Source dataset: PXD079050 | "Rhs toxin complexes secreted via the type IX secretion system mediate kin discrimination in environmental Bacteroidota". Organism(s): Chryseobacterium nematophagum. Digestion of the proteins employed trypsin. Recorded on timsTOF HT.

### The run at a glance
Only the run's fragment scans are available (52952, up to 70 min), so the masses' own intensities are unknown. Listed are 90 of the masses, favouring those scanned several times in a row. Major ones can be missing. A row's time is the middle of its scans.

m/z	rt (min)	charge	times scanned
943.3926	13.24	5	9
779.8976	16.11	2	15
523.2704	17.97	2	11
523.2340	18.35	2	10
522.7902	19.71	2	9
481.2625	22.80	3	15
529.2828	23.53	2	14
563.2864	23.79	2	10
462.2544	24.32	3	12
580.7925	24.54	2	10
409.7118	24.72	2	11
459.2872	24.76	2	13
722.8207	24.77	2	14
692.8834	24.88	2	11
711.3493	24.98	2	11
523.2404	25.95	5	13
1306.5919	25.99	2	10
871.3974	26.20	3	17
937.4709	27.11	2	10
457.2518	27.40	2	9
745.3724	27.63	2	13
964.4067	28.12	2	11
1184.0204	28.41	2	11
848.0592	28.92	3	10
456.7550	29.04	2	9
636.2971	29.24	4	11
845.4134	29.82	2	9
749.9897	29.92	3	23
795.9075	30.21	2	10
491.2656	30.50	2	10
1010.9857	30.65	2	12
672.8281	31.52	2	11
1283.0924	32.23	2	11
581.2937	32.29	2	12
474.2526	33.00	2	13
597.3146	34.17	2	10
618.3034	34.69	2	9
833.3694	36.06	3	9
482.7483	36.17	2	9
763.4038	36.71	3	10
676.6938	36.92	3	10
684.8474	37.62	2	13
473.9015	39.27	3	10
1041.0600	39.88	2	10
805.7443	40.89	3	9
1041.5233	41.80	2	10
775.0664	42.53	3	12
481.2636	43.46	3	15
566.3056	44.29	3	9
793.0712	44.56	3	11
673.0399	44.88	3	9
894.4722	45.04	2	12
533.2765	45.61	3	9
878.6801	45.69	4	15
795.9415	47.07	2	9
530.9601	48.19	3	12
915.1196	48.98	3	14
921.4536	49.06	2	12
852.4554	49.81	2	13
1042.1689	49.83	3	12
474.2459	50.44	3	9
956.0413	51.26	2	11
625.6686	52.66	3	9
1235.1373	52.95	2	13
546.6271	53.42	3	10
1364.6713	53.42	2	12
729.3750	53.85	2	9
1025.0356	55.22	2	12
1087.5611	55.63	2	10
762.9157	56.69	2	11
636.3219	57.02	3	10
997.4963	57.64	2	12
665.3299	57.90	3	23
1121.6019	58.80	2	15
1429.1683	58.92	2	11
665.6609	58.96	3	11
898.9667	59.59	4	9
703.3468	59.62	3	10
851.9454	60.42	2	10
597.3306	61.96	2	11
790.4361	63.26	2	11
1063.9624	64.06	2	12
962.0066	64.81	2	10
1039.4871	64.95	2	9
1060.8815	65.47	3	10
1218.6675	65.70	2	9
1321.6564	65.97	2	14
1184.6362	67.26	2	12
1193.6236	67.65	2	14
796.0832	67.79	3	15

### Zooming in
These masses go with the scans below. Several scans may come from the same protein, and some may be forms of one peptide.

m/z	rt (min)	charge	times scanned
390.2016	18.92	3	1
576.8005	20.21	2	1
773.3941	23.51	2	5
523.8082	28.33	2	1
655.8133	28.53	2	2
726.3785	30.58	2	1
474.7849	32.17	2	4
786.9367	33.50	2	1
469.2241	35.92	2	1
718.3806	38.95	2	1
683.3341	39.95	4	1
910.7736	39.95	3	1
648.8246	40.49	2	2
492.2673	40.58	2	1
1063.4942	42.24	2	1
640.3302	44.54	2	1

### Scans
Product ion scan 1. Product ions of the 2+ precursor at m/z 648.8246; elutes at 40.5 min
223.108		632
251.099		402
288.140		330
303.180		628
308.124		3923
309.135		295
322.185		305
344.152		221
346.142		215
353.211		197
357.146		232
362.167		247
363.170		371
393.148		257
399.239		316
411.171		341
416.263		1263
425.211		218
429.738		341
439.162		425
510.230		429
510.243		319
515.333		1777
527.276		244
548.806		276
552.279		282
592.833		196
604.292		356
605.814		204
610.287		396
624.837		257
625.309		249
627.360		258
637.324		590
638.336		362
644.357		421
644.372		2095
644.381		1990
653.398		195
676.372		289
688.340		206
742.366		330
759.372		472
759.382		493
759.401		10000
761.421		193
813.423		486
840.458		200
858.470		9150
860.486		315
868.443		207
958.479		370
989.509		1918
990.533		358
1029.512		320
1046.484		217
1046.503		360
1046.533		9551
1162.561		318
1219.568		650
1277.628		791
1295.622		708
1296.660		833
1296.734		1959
Annotation: 303.180 = y_2 +QR, 416.263 = y_3 +L, 515.333 = y_4 +V, 644.372 = y_5 +E, 759.401 = y_6 +D, 858.470 = y_7 +V, 429.738 = y_7 2+, 989.509 = y_8 +M, 1046.533 = y_9 +G, 251.099 = b_2 +SY, 308.124 = b_3 +G, 439.162 = b_4 +M, 399.239 = y_3-NH3, 840.458 = y_7-H2O, 1029.512 = y_9-NH3, 223.108 = a_2, 411.171 = a_4, 288.140 = int. GMV, 346.142 = int. MVD
Ranking:
1) SYGMVDEVLQR, strong
Source protein: ATP-dependent Clp protease proteolytic subunit (clpP, A0A3M7L7G1)

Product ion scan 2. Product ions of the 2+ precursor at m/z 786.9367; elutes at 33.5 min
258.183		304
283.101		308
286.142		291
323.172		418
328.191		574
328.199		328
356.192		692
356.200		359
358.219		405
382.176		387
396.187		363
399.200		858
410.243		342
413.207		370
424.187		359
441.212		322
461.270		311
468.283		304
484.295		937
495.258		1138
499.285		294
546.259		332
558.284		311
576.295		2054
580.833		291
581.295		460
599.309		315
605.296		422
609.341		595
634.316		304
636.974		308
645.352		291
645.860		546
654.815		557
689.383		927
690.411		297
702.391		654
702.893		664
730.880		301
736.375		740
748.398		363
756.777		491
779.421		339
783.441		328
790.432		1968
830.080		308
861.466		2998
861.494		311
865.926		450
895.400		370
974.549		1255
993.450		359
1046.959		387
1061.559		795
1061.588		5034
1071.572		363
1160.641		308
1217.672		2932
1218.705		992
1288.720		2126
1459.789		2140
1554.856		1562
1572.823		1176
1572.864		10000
Annotation: 461.270 = y_4, 576.295 = y_5 +D, 689.383 = y_6 +L, 790.432 = y_7 +T, 861.466 = y_8 +A, 974.549 = y_9 +I, 1061.588 = y_10 +S, 1160.641 = y_11 +V, 580.833 = y_11 2+, 1217.672 = y_12 +G, 609.341 = y_12 2+, 1288.720 = y_13 +A, 1459.789 = y_15 +GN, 356.192 = b_4, 413.207 = b_5 +G, 599.309 = b_7 +VS, 783.441 = b_9 +IA, 258.183 = y_2-NH3, 558.284 = y_5-H2O, 396.187 = b_5-NH3, 495.258 = b_6-NH3, 581.295 = b_7-H2O, 328.199 = a_4, 1572.864 = precursor
Ranking:
1) IGNAGVSIATLDDAKK, very strong
Source protein: Fused isobutyryl-CoA mutase (icmF, A0A3M7L633)

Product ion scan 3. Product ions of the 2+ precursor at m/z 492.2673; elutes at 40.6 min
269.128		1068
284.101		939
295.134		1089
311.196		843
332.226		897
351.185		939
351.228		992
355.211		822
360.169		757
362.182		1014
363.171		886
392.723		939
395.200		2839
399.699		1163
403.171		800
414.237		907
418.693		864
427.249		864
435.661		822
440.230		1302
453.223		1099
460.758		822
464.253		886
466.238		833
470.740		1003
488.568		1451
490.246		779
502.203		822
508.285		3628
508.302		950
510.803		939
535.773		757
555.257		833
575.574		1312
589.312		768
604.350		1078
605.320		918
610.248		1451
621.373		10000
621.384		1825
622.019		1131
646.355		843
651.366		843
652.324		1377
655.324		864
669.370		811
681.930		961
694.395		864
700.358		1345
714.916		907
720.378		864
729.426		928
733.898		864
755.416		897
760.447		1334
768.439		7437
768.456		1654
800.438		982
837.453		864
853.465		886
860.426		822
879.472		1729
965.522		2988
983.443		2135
Annotation: 395.200 = y_3 +GYR, 508.285 = y_4 +L, 621.373 = y_5 +L, 768.439 = y_6 +F, 363.171 = b_3 +NTF, 646.355 = b_6 +LLG, 604.350 = y_5-NH3
Ranking:
1) NTFLLGYR, very strong
Source protein: TonB-dependent receptor (D1632_15065, A0A3M7L7Z6)

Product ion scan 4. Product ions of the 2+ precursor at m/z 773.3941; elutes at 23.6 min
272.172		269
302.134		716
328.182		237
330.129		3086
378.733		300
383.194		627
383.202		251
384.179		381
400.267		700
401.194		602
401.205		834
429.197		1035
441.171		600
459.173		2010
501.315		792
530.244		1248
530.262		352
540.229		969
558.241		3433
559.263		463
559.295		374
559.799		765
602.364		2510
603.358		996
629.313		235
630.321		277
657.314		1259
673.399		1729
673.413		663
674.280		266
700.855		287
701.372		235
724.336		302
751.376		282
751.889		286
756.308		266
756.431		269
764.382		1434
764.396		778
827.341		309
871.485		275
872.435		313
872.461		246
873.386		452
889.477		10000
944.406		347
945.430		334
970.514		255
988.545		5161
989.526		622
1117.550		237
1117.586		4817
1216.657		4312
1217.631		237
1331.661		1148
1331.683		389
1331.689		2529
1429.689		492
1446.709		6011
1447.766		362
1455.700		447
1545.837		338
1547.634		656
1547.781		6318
Annotation: none
Ranking: no confident match

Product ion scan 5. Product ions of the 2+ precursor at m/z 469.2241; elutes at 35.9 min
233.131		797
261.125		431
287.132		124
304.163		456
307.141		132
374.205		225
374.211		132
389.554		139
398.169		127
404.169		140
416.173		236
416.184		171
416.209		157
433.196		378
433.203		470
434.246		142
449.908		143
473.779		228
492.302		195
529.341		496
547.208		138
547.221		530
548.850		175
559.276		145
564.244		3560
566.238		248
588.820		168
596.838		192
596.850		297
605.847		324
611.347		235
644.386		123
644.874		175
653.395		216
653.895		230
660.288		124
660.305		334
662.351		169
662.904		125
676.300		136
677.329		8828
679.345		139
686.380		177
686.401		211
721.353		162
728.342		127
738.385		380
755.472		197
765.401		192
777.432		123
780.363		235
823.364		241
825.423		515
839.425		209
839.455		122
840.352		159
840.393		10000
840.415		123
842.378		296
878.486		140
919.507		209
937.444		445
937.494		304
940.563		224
Annotation: 304.163 = y_2 +ER, 433.203 = y_3 +E, 564.244 = y_4 +M, 677.329 = y_5 +I, 840.393 = y_6 +Y, 261.125 = b_2 +PY, 374.205 = b_3 +I, 287.132 = y_2-NH3, 416.173 = y_3-NH3, 547.221 = y_4-NH3, 660.305 = y_5-NH3, 823.364 = y_6-NH3, 233.131 = a_2, 937.444 = precursor
Ranking:
1) PYIMEER, very strong
Source protein: ATP-dependent Clp protease proteolytic subunit (clpP, A0A3M7L7G1)

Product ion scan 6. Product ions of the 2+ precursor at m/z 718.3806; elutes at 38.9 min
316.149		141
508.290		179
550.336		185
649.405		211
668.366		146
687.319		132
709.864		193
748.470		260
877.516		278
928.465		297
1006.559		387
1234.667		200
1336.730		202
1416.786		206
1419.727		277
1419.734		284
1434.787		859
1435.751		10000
Annotation: 508.290 = y_4, 928.465 = b_8, 709.864 = precursor-NH3 2+, 1435.751 = precursor
Ranking:
1) RLNVAQMDVFSR, weak
Source protein: ATP-dependent Clp protease proteolytic subunit (clpP, A0A3M7L7G1), if the peptide is right
Likely also present: VTDIEEVVFQKK, 2+, precursor 717.90. Ions: 316.149 = b_3, 550.336 = y_4, 649.405 = y_5, 687.319 = b_6, 748.470 = y_6, 877.516 = y_7, 1006.559 = y_8, 1234.667 = y_10

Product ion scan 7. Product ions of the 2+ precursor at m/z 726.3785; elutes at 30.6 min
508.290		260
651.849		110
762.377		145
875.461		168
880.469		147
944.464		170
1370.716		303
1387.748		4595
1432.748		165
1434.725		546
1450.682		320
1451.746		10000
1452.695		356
Annotation: 508.290 = y_4, 944.464 = b_8, 880.469 = b_8-CH4SO, 1451.746 = precursor
Ranking:
1) RLNVAQM[Oxidation]DVFSR, weak
Source protein: ATP-dependent Clp protease proteolytic subunit (clpP, A0A3M7L7G1), if the peptide is right

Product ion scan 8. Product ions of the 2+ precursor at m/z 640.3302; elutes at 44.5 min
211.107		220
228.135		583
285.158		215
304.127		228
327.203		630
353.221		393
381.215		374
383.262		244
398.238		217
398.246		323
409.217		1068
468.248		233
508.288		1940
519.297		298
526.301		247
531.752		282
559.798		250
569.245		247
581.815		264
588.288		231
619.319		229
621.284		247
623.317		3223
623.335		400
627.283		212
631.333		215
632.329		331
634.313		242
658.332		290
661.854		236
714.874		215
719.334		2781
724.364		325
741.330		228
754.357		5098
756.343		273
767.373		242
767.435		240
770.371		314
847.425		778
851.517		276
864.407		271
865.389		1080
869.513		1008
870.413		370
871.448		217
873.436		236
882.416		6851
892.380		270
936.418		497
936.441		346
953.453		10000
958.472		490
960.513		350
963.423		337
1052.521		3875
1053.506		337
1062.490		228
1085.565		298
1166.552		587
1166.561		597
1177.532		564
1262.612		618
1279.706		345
Annotation: 409.217 = y_3 +FSR, 508.288 = y_4 +V, 623.317 = y_5 +D, 754.357 = y_6 +M, 882.416 = y_7 +Q, 953.453 = y_8 +A, 1052.521 = y_9 +V, 1166.561 = y_10 +N, 228.135 = b_2 +LN, 327.203 = b_3 +V, 398.238 = b_4 +A, 526.301 = b_5 +Q, 871.448 = b_8 +MDV, 864.407 = y_7-H2O, 865.389 = y_7-NH3, 936.418 = y_8-NH3, 211.107 = b_2-NH3, 381.215 = b_4-NH3, 285.158 = int. NVA
Ranking:
1) LNVAQMDVFSR, very strong
Source protein: ATP-dependent Clp protease proteolytic subunit (clpP, A0A3M7L7G1)

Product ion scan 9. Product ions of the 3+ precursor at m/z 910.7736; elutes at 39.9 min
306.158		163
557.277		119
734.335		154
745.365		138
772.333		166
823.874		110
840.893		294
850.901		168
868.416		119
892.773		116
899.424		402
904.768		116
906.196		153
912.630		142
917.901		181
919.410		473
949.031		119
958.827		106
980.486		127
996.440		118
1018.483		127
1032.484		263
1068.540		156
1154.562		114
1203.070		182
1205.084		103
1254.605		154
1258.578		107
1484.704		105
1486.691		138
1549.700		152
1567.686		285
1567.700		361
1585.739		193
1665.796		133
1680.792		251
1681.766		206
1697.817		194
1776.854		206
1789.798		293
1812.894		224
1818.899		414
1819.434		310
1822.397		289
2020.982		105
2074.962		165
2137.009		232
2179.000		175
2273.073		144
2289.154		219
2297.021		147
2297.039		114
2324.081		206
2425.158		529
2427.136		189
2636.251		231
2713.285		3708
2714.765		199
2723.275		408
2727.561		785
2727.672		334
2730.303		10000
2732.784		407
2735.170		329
Annotation: 306.158 = y_2 +MR, 772.333 = y_6, 919.410 = y_7 +F, 1032.484 = y_8 +I, 2020.982 = y_16, 2273.073 = y_18 +HD, 557.277 = b_9 2+, 1484.704 = b_12 +ENQ, 1585.739 = b_13 +T, 2425.158 = b_20, 734.335 = b_12-NH3 2+, 1567.700 = b_13-H2O, 1680.792 = b_14-H2O, 1681.766 = b_14-NH3, 840.893 = b_14-H2O 2+, 904.768 = precursor-H2O 3+, 2730.303 = precursor
Ranking:
1) QSIEHDKQFENQTLIFDVHDMR, strong
Source protein: Class I SAM-dependent methyltransferase (D1632_13550, A0A3M7L794)

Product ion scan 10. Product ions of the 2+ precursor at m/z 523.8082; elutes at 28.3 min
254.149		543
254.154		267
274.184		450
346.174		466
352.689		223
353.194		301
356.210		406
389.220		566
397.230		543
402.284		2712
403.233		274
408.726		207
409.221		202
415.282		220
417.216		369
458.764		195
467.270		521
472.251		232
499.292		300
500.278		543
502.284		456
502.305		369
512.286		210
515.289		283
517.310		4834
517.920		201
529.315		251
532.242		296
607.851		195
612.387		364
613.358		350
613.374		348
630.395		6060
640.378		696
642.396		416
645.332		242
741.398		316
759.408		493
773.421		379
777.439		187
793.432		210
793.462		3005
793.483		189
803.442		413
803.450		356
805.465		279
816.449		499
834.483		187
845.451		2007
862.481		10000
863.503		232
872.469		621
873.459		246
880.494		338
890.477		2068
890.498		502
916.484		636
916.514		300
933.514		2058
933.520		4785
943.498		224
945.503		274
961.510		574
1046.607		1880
Annotation: 274.184 = y_2 +VR, 402.284 = y_3 +K, 517.310 = y_4 +D, 630.395 = y_5 +L, 793.462 = y_6 +Y, 397.230 = y_6 2+, 862.481 = y_7 +S[Dehydrated], 933.514 = y_8 +A, 467.270 = y_8 2+, 254.149 = b_3 +LAS[Dehydrated], 417.216 = b_4 +Y, 645.332 = b_6 +LD, 773.421 = b_7 +K, 499.292 = y_4-H2O, 500.278 = y_4-NH3, 612.387 = y_5-H2O, 613.374 = y_5-NH3, 845.451 = y_7-NH3, 916.484 = y_8-NH3, 512.286 = b_5-H2O, 389.220 = a_4, 515.289 = precursor-NH3 2+, 1046.607 = precursor, 346.174 = int. S[Dehydrated]YL
Ranking:
1) LAS[Dehydrated]YLDKVR, strong
Source protein: Keratin, type I cytoskeletal 10 (KRT10, P13645, Homo sapiens) (or a close relative), a common contaminant

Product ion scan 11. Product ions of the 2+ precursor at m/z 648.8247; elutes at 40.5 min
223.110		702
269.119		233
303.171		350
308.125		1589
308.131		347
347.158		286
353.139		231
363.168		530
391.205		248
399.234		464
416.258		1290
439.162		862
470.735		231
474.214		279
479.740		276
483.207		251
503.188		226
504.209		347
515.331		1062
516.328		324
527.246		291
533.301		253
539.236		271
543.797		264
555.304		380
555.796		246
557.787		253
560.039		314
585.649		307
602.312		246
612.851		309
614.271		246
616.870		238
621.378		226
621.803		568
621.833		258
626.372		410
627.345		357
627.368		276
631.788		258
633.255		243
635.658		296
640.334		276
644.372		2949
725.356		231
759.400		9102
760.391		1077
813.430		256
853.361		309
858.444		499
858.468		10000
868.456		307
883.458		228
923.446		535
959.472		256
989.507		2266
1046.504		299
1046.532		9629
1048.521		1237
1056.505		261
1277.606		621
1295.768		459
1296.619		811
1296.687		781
The same precursor as scan 1 and at about the same time. The peaks in common include scan 1's b_4, y_3, y_4, y_5, y_6, y_7, y_8 and y_9.
Annotation: 416.258 = y_3 +LQR, 515.331 = y_4 +V, 644.372 = y_5 +E, 759.400 = y_6 +D, 858.468 = y_7 +V, 989.507 = y_8 +M, 1046.532 = y_9 +G, 308.125 = b_3 +SYG, 439.162 = b_4 +M, 399.234 = y_3-NH3, 627.345 = y_5-NH3, 223.110 = a_2, 1296.619 = precursor
Ranking:
1) SYGMVDEVLQR, strong
Source protein: ATP-dependent Clp protease proteolytic subunit (clpP, A0A3M7L7G1)

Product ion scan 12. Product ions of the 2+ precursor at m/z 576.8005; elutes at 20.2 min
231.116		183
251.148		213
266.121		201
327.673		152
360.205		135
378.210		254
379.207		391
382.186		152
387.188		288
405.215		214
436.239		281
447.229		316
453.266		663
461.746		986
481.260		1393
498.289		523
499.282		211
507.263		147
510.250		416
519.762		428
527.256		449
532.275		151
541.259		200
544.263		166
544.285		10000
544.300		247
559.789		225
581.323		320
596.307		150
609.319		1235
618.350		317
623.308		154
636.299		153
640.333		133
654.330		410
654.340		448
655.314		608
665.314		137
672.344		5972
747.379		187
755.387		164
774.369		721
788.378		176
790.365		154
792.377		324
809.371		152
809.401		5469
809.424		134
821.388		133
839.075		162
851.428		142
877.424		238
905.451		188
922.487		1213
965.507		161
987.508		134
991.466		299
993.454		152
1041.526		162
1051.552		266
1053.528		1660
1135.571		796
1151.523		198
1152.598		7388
Annotation: 447.229 = y_5, 544.285 = y_6 +P, 672.344 = y_7 +Q, 809.401 = y_8 +H, 922.487 = y_9 +I, 461.746 = y_9 2+, 1053.528 = y_10 +M, 231.116 = b_2 +VM, 481.260 = b_4 +IH, 609.319 = b_5 +Q, 527.256 = y_6-NH3, 654.330 = y_7-H2O, 655.314 = y_7-NH3, 327.673 = y_7-H2O 2+, 792.377 = y_8-NH3, 453.266 = a_4, 581.323 = a_5, 1152.598 = precursor, 251.148 = int. IH, 379.207 = int. IHQ, 510.250 = int. MIHQ
Ranking:
1) VMIHQPSGGAR, very strong
Source protein: ATP-dependent Clp protease proteolytic subunit (clpP, A0A3M7L7G1)

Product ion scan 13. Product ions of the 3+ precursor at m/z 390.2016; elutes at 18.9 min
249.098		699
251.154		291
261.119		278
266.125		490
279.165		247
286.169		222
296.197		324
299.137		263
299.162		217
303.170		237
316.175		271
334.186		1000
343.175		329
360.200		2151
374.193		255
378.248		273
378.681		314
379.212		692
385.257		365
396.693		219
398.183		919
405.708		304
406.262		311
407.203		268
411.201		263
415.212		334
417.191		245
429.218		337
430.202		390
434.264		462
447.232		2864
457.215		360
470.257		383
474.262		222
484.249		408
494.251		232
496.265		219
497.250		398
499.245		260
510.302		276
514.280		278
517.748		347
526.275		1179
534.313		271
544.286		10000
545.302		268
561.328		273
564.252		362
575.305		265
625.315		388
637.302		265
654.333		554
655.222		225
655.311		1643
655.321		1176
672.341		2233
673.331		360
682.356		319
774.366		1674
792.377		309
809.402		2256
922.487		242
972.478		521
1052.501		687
Relative to scan 12, this peptide measures about 16.00 Da heavier. Shared peaks include that scan's y_5, y_6, y_7 and y_9. Shifted by that mass: that scan's b_4 to 497.250, b_5 to 625.315.
Annotation: 447.232 = y_5, 544.286 = y_6 +P, 672.341 = y_7 +Q, 922.487 = y_9 +IH, 360.200 = b_3 +VM[Oxidation]I, 497.250 = b_4 +H, 625.315 = b_5 +Q, 809.402 = b_7 +PS, 343.175 = y_4-NH3, 429.218 = y_5-H2O, 430.202 = y_5-NH3, 526.275 = y_6-H2O, 654.333 = y_7-H2O, 655.311 = y_7-NH3, 1052.501 = y_10-NH3, 296.197 = b_3-CH4SO, 792.377 = b_7-NH3, 396.693 = b_7-NH3 2+, 266.125 = int. HQ, 299.137 = int. PSGG, 379.212 = int. IHQ, 398.183 = int. M[Oxidation]IH
Ranking:
1) VM[Oxidation]IHQPSGGAR, very strong
Source protein: ATP-dependent Clp protease proteolytic subunit (clpP, A0A3M7L7G1)

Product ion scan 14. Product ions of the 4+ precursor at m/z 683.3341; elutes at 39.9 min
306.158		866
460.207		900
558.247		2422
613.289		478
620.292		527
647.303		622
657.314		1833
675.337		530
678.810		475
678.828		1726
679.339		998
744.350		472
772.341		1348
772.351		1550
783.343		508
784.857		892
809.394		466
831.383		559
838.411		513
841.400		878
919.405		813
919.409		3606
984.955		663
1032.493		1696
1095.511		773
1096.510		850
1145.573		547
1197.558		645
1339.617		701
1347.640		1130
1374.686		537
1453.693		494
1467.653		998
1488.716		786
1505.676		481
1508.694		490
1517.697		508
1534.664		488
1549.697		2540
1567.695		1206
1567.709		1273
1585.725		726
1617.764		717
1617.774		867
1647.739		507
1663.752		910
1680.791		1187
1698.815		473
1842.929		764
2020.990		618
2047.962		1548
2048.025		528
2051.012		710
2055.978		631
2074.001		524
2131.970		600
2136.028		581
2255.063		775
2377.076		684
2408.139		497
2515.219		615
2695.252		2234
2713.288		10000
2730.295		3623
The same neutral mass as scan 9, in a different charge state and at about the same time. The peaks in common include scan 9's b_13, y_2, y_6, y_7, y_8 and y_16.
Annotation: 306.158 = y_2 +MR, 558.247 = y_4 +HD, 657.314 = y_5 +V, 772.341 = y_6 +D, 919.409 = y_7 +F, 460.207 = y_7 2+, 1032.493 = y_8 +I, 1145.573 = y_9 +L, 1374.686 = y_11 +QT, 1488.716 = y_12 +N, 1617.774 = y_13 +E, 809.394 = y_13 2+, 2020.990 = y_16 +KQF, 2136.028 = y_17 +D, 2515.219 = y_20 +IEH, 838.411 = b_7, 678.810 = b_11 2+, 1585.725 = b_13 +QT, 1698.815 = b_14 +L, 2074.001 = b_17 +IFD, 679.339 = y_11-NH3 2+, 2255.063 = y_18-H2O, 1095.511 = b_9-H2O, 1096.510 = b_9-NH3, 613.289 = b_10-NH3 2+, 1339.617 = b_11-NH3, 1467.653 = b_12-NH3, 1567.709 = b_13-H2O, 784.857 = b_13-NH3 2+, 1680.791 = b_14-H2O, 841.400 = b_14-NH3 2+, 2055.978 = b_17-H2O, 2408.139 = b_20-NH3, 678.828 = precursor-H2O 4+, 2730.295 = precursor
Ranking:
1) QSIEHDKQFENQTLIFDVHDMR, very strong
Source protein: Class I SAM-dependent methyltransferase (D1632_13550, A0A3M7L794)

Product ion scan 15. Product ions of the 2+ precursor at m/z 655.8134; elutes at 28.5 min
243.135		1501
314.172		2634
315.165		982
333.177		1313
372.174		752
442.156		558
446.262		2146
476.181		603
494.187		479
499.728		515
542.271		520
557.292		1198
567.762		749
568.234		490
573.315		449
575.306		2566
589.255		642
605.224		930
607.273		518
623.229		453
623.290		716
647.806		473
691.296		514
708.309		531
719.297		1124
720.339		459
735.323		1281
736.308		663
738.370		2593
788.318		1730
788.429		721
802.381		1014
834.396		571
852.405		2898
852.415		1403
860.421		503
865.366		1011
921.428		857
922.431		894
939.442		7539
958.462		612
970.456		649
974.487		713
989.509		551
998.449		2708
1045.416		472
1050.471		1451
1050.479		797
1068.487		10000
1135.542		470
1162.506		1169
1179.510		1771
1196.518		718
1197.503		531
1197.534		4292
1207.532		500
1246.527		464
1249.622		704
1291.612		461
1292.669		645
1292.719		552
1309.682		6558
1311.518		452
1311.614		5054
Annotation: 333.177 = y_3 +EGK, 446.262 = y_4 +L, 575.306 = y_5 +E, 738.370 = y_6 +Y, 852.405 = y_7 +N, 939.442 = y_8 +S, 1068.487 = y_9 +E, 1197.534 = y_10 +E, 243.135 = b_2 +LE, 372.174 = b_3 +E, 736.308 = b_6 +SNY, 865.366 = b_7 +E, 315.165 = y_3-H2O, 557.292 = y_5-H2O, 834.396 = y_7-H2O, 921.428 = y_8-H2O, 922.431 = y_8-NH3, 1050.471 = y_9-H2O, 1179.510 = y_10-H2O, 719.297 = b_6-NH3, 494.187 = int. ESNY
Ranking:
1) LEESNYELEGK, very strong
Source protein: Keratin, type I cytoskeletal 10 (KRT10, P13645, Homo sapiens) (or a close relative), a common contaminant

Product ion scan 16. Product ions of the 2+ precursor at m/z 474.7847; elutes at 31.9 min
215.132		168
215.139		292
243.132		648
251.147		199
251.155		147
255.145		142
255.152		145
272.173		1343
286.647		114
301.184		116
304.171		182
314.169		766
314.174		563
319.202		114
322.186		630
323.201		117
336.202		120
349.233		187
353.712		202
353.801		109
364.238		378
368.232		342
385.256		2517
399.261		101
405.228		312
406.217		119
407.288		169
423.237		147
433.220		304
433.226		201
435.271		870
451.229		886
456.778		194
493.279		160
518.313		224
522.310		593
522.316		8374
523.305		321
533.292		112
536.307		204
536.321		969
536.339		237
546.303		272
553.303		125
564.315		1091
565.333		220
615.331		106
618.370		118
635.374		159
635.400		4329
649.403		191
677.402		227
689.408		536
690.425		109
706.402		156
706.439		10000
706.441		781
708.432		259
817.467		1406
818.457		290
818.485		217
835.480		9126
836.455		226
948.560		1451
Annotation: none
Ranking: no reliable match

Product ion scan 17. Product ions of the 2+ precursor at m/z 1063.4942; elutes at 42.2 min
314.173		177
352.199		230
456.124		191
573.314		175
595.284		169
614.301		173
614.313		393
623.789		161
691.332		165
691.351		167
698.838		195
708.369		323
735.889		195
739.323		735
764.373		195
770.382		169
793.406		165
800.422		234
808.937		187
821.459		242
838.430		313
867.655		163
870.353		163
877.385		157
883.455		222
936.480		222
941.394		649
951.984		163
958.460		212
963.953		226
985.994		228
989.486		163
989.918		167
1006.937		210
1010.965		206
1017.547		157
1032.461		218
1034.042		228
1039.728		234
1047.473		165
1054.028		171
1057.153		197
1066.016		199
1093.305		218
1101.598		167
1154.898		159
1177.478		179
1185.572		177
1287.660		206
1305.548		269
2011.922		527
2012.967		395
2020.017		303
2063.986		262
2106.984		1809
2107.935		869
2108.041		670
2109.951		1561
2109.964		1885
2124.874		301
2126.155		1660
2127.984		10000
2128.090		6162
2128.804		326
Annotation: 739.323 = y_6, 870.353 = y_7 +M, 941.394 = y_8 +A, 1305.548 = y_11 +NSY, 1006.937 = y_17 2+, 352.199 = b_3 +LHT, 708.369 = b_6 +LNE, 821.459 = b_7 +I, 1185.572 = b_10 +NSY, 691.332 = b_6-NH3
Ranking:
1) LHTLNEINSYAMAC[Carbamidomethyl]GFER, strong
Source protein: Class I SAM-dependent methyltransferase (D1632_13550, A0A3M7L794)

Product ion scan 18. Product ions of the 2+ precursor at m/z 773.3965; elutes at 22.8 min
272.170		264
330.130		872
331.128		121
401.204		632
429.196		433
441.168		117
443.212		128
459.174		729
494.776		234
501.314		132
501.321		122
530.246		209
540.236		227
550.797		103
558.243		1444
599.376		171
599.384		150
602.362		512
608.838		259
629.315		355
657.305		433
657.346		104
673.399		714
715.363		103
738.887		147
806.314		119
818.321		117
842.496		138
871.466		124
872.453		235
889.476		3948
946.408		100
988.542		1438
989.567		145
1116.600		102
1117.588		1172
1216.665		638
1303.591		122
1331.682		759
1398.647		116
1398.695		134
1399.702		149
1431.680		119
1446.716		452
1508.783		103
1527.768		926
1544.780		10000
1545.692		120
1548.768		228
Annotation: 673.399 = y_6, 988.542 = y_9 +SDL, 494.776 = y_9 2+, 1331.682 = y_12 +Q[Deamidated]VD, 443.212 = b_4, 558.243 = b_5 +D, 540.236 = b_5-H2O, 530.246 = a_5
Ranking:
1) N[Deamidated]VQ[Deamidated]VDSDLNLGTIR, weak
Source protein: TonB-dependent receptor (D1632_14450, A0A3M7LB79), if the peptide is right

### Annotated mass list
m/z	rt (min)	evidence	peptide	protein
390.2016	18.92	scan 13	VM[Oxidation]IHQPSGGAR	clpP
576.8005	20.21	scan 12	VMIHQPSGGAR	clpP
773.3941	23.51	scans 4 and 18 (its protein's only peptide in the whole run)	N[Deamidated]VQ[Deamidated]VDSDLNLGTIR (only a guess)	TonB-dependent receptor (A0A3M7LB79), if the peptide is right (rests on one peptide)
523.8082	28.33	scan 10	LAS[Dehydrated]YLDKVR	KRT10 of Homo sapiens (or a close relative), a contaminant
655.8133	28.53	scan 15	LEESNYELEGK	KRT10 of Homo sapiens (or a close relative), a contaminant
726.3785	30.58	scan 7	RLNVAQM[Oxidation]DVFSR (uncertain)	clpP, if the peptide is right
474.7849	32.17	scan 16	no label	-
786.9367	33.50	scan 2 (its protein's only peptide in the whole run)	IGNAGVSIATLDDAKK	icmF (rests on one peptide)
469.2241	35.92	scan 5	PYIMEER	clpP
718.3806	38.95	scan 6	RLNVAQMDVFSR (uncertain)	clpP, if the peptide is right
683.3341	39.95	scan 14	QSIEHDKQFENQTLIFDVHDMR	Class I SAM-dependent methyltransferase (A0A3M7L794)
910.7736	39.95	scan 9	QSIEHDKQFENQTLIFDVHDMR	Class I SAM-dependent methyltransferase (A0A3M7L794)
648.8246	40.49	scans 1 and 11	SYGMVDEVLQR	clpP
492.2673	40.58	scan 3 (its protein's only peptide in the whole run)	NTFLLGYR	TonB-dependent receptor (A0A3M7L7Z6) (rests on one peptide)
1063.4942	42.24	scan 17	LHTLNEINSYAMAC[Carbamidomethyl]GFER	Class I SAM-dependent methyltransferase (A0A3M7L794)
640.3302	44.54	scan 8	LNVAQMDVFSR	clpP

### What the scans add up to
- Scans 1, 5, 8, 11, 12 and 13: 4 peptides of ATP-dependent Clp protease proteolytic subunit (clpP, A0A3M7L7G1). These scans cover residues 36-42, 44-54, 151-161 and 213-223 of its 228 residues. Scans 6 and 7 may belong here too.
- Scans 9, 14 and 17: 2 peptides of Class I SAM-dependent methyltransferase (D1632_13550, A0A3M7L794). These scans cover residues 73-94 and 197-214 of its 240 residues.
- Scans 10 and 15: 2 peptides of Keratin, type I cytoskeletal 10 (KRT10, P13645, Homo sapiens), a common contaminant. These scans cover residues 157-165 and 167-177 of its 584 residues.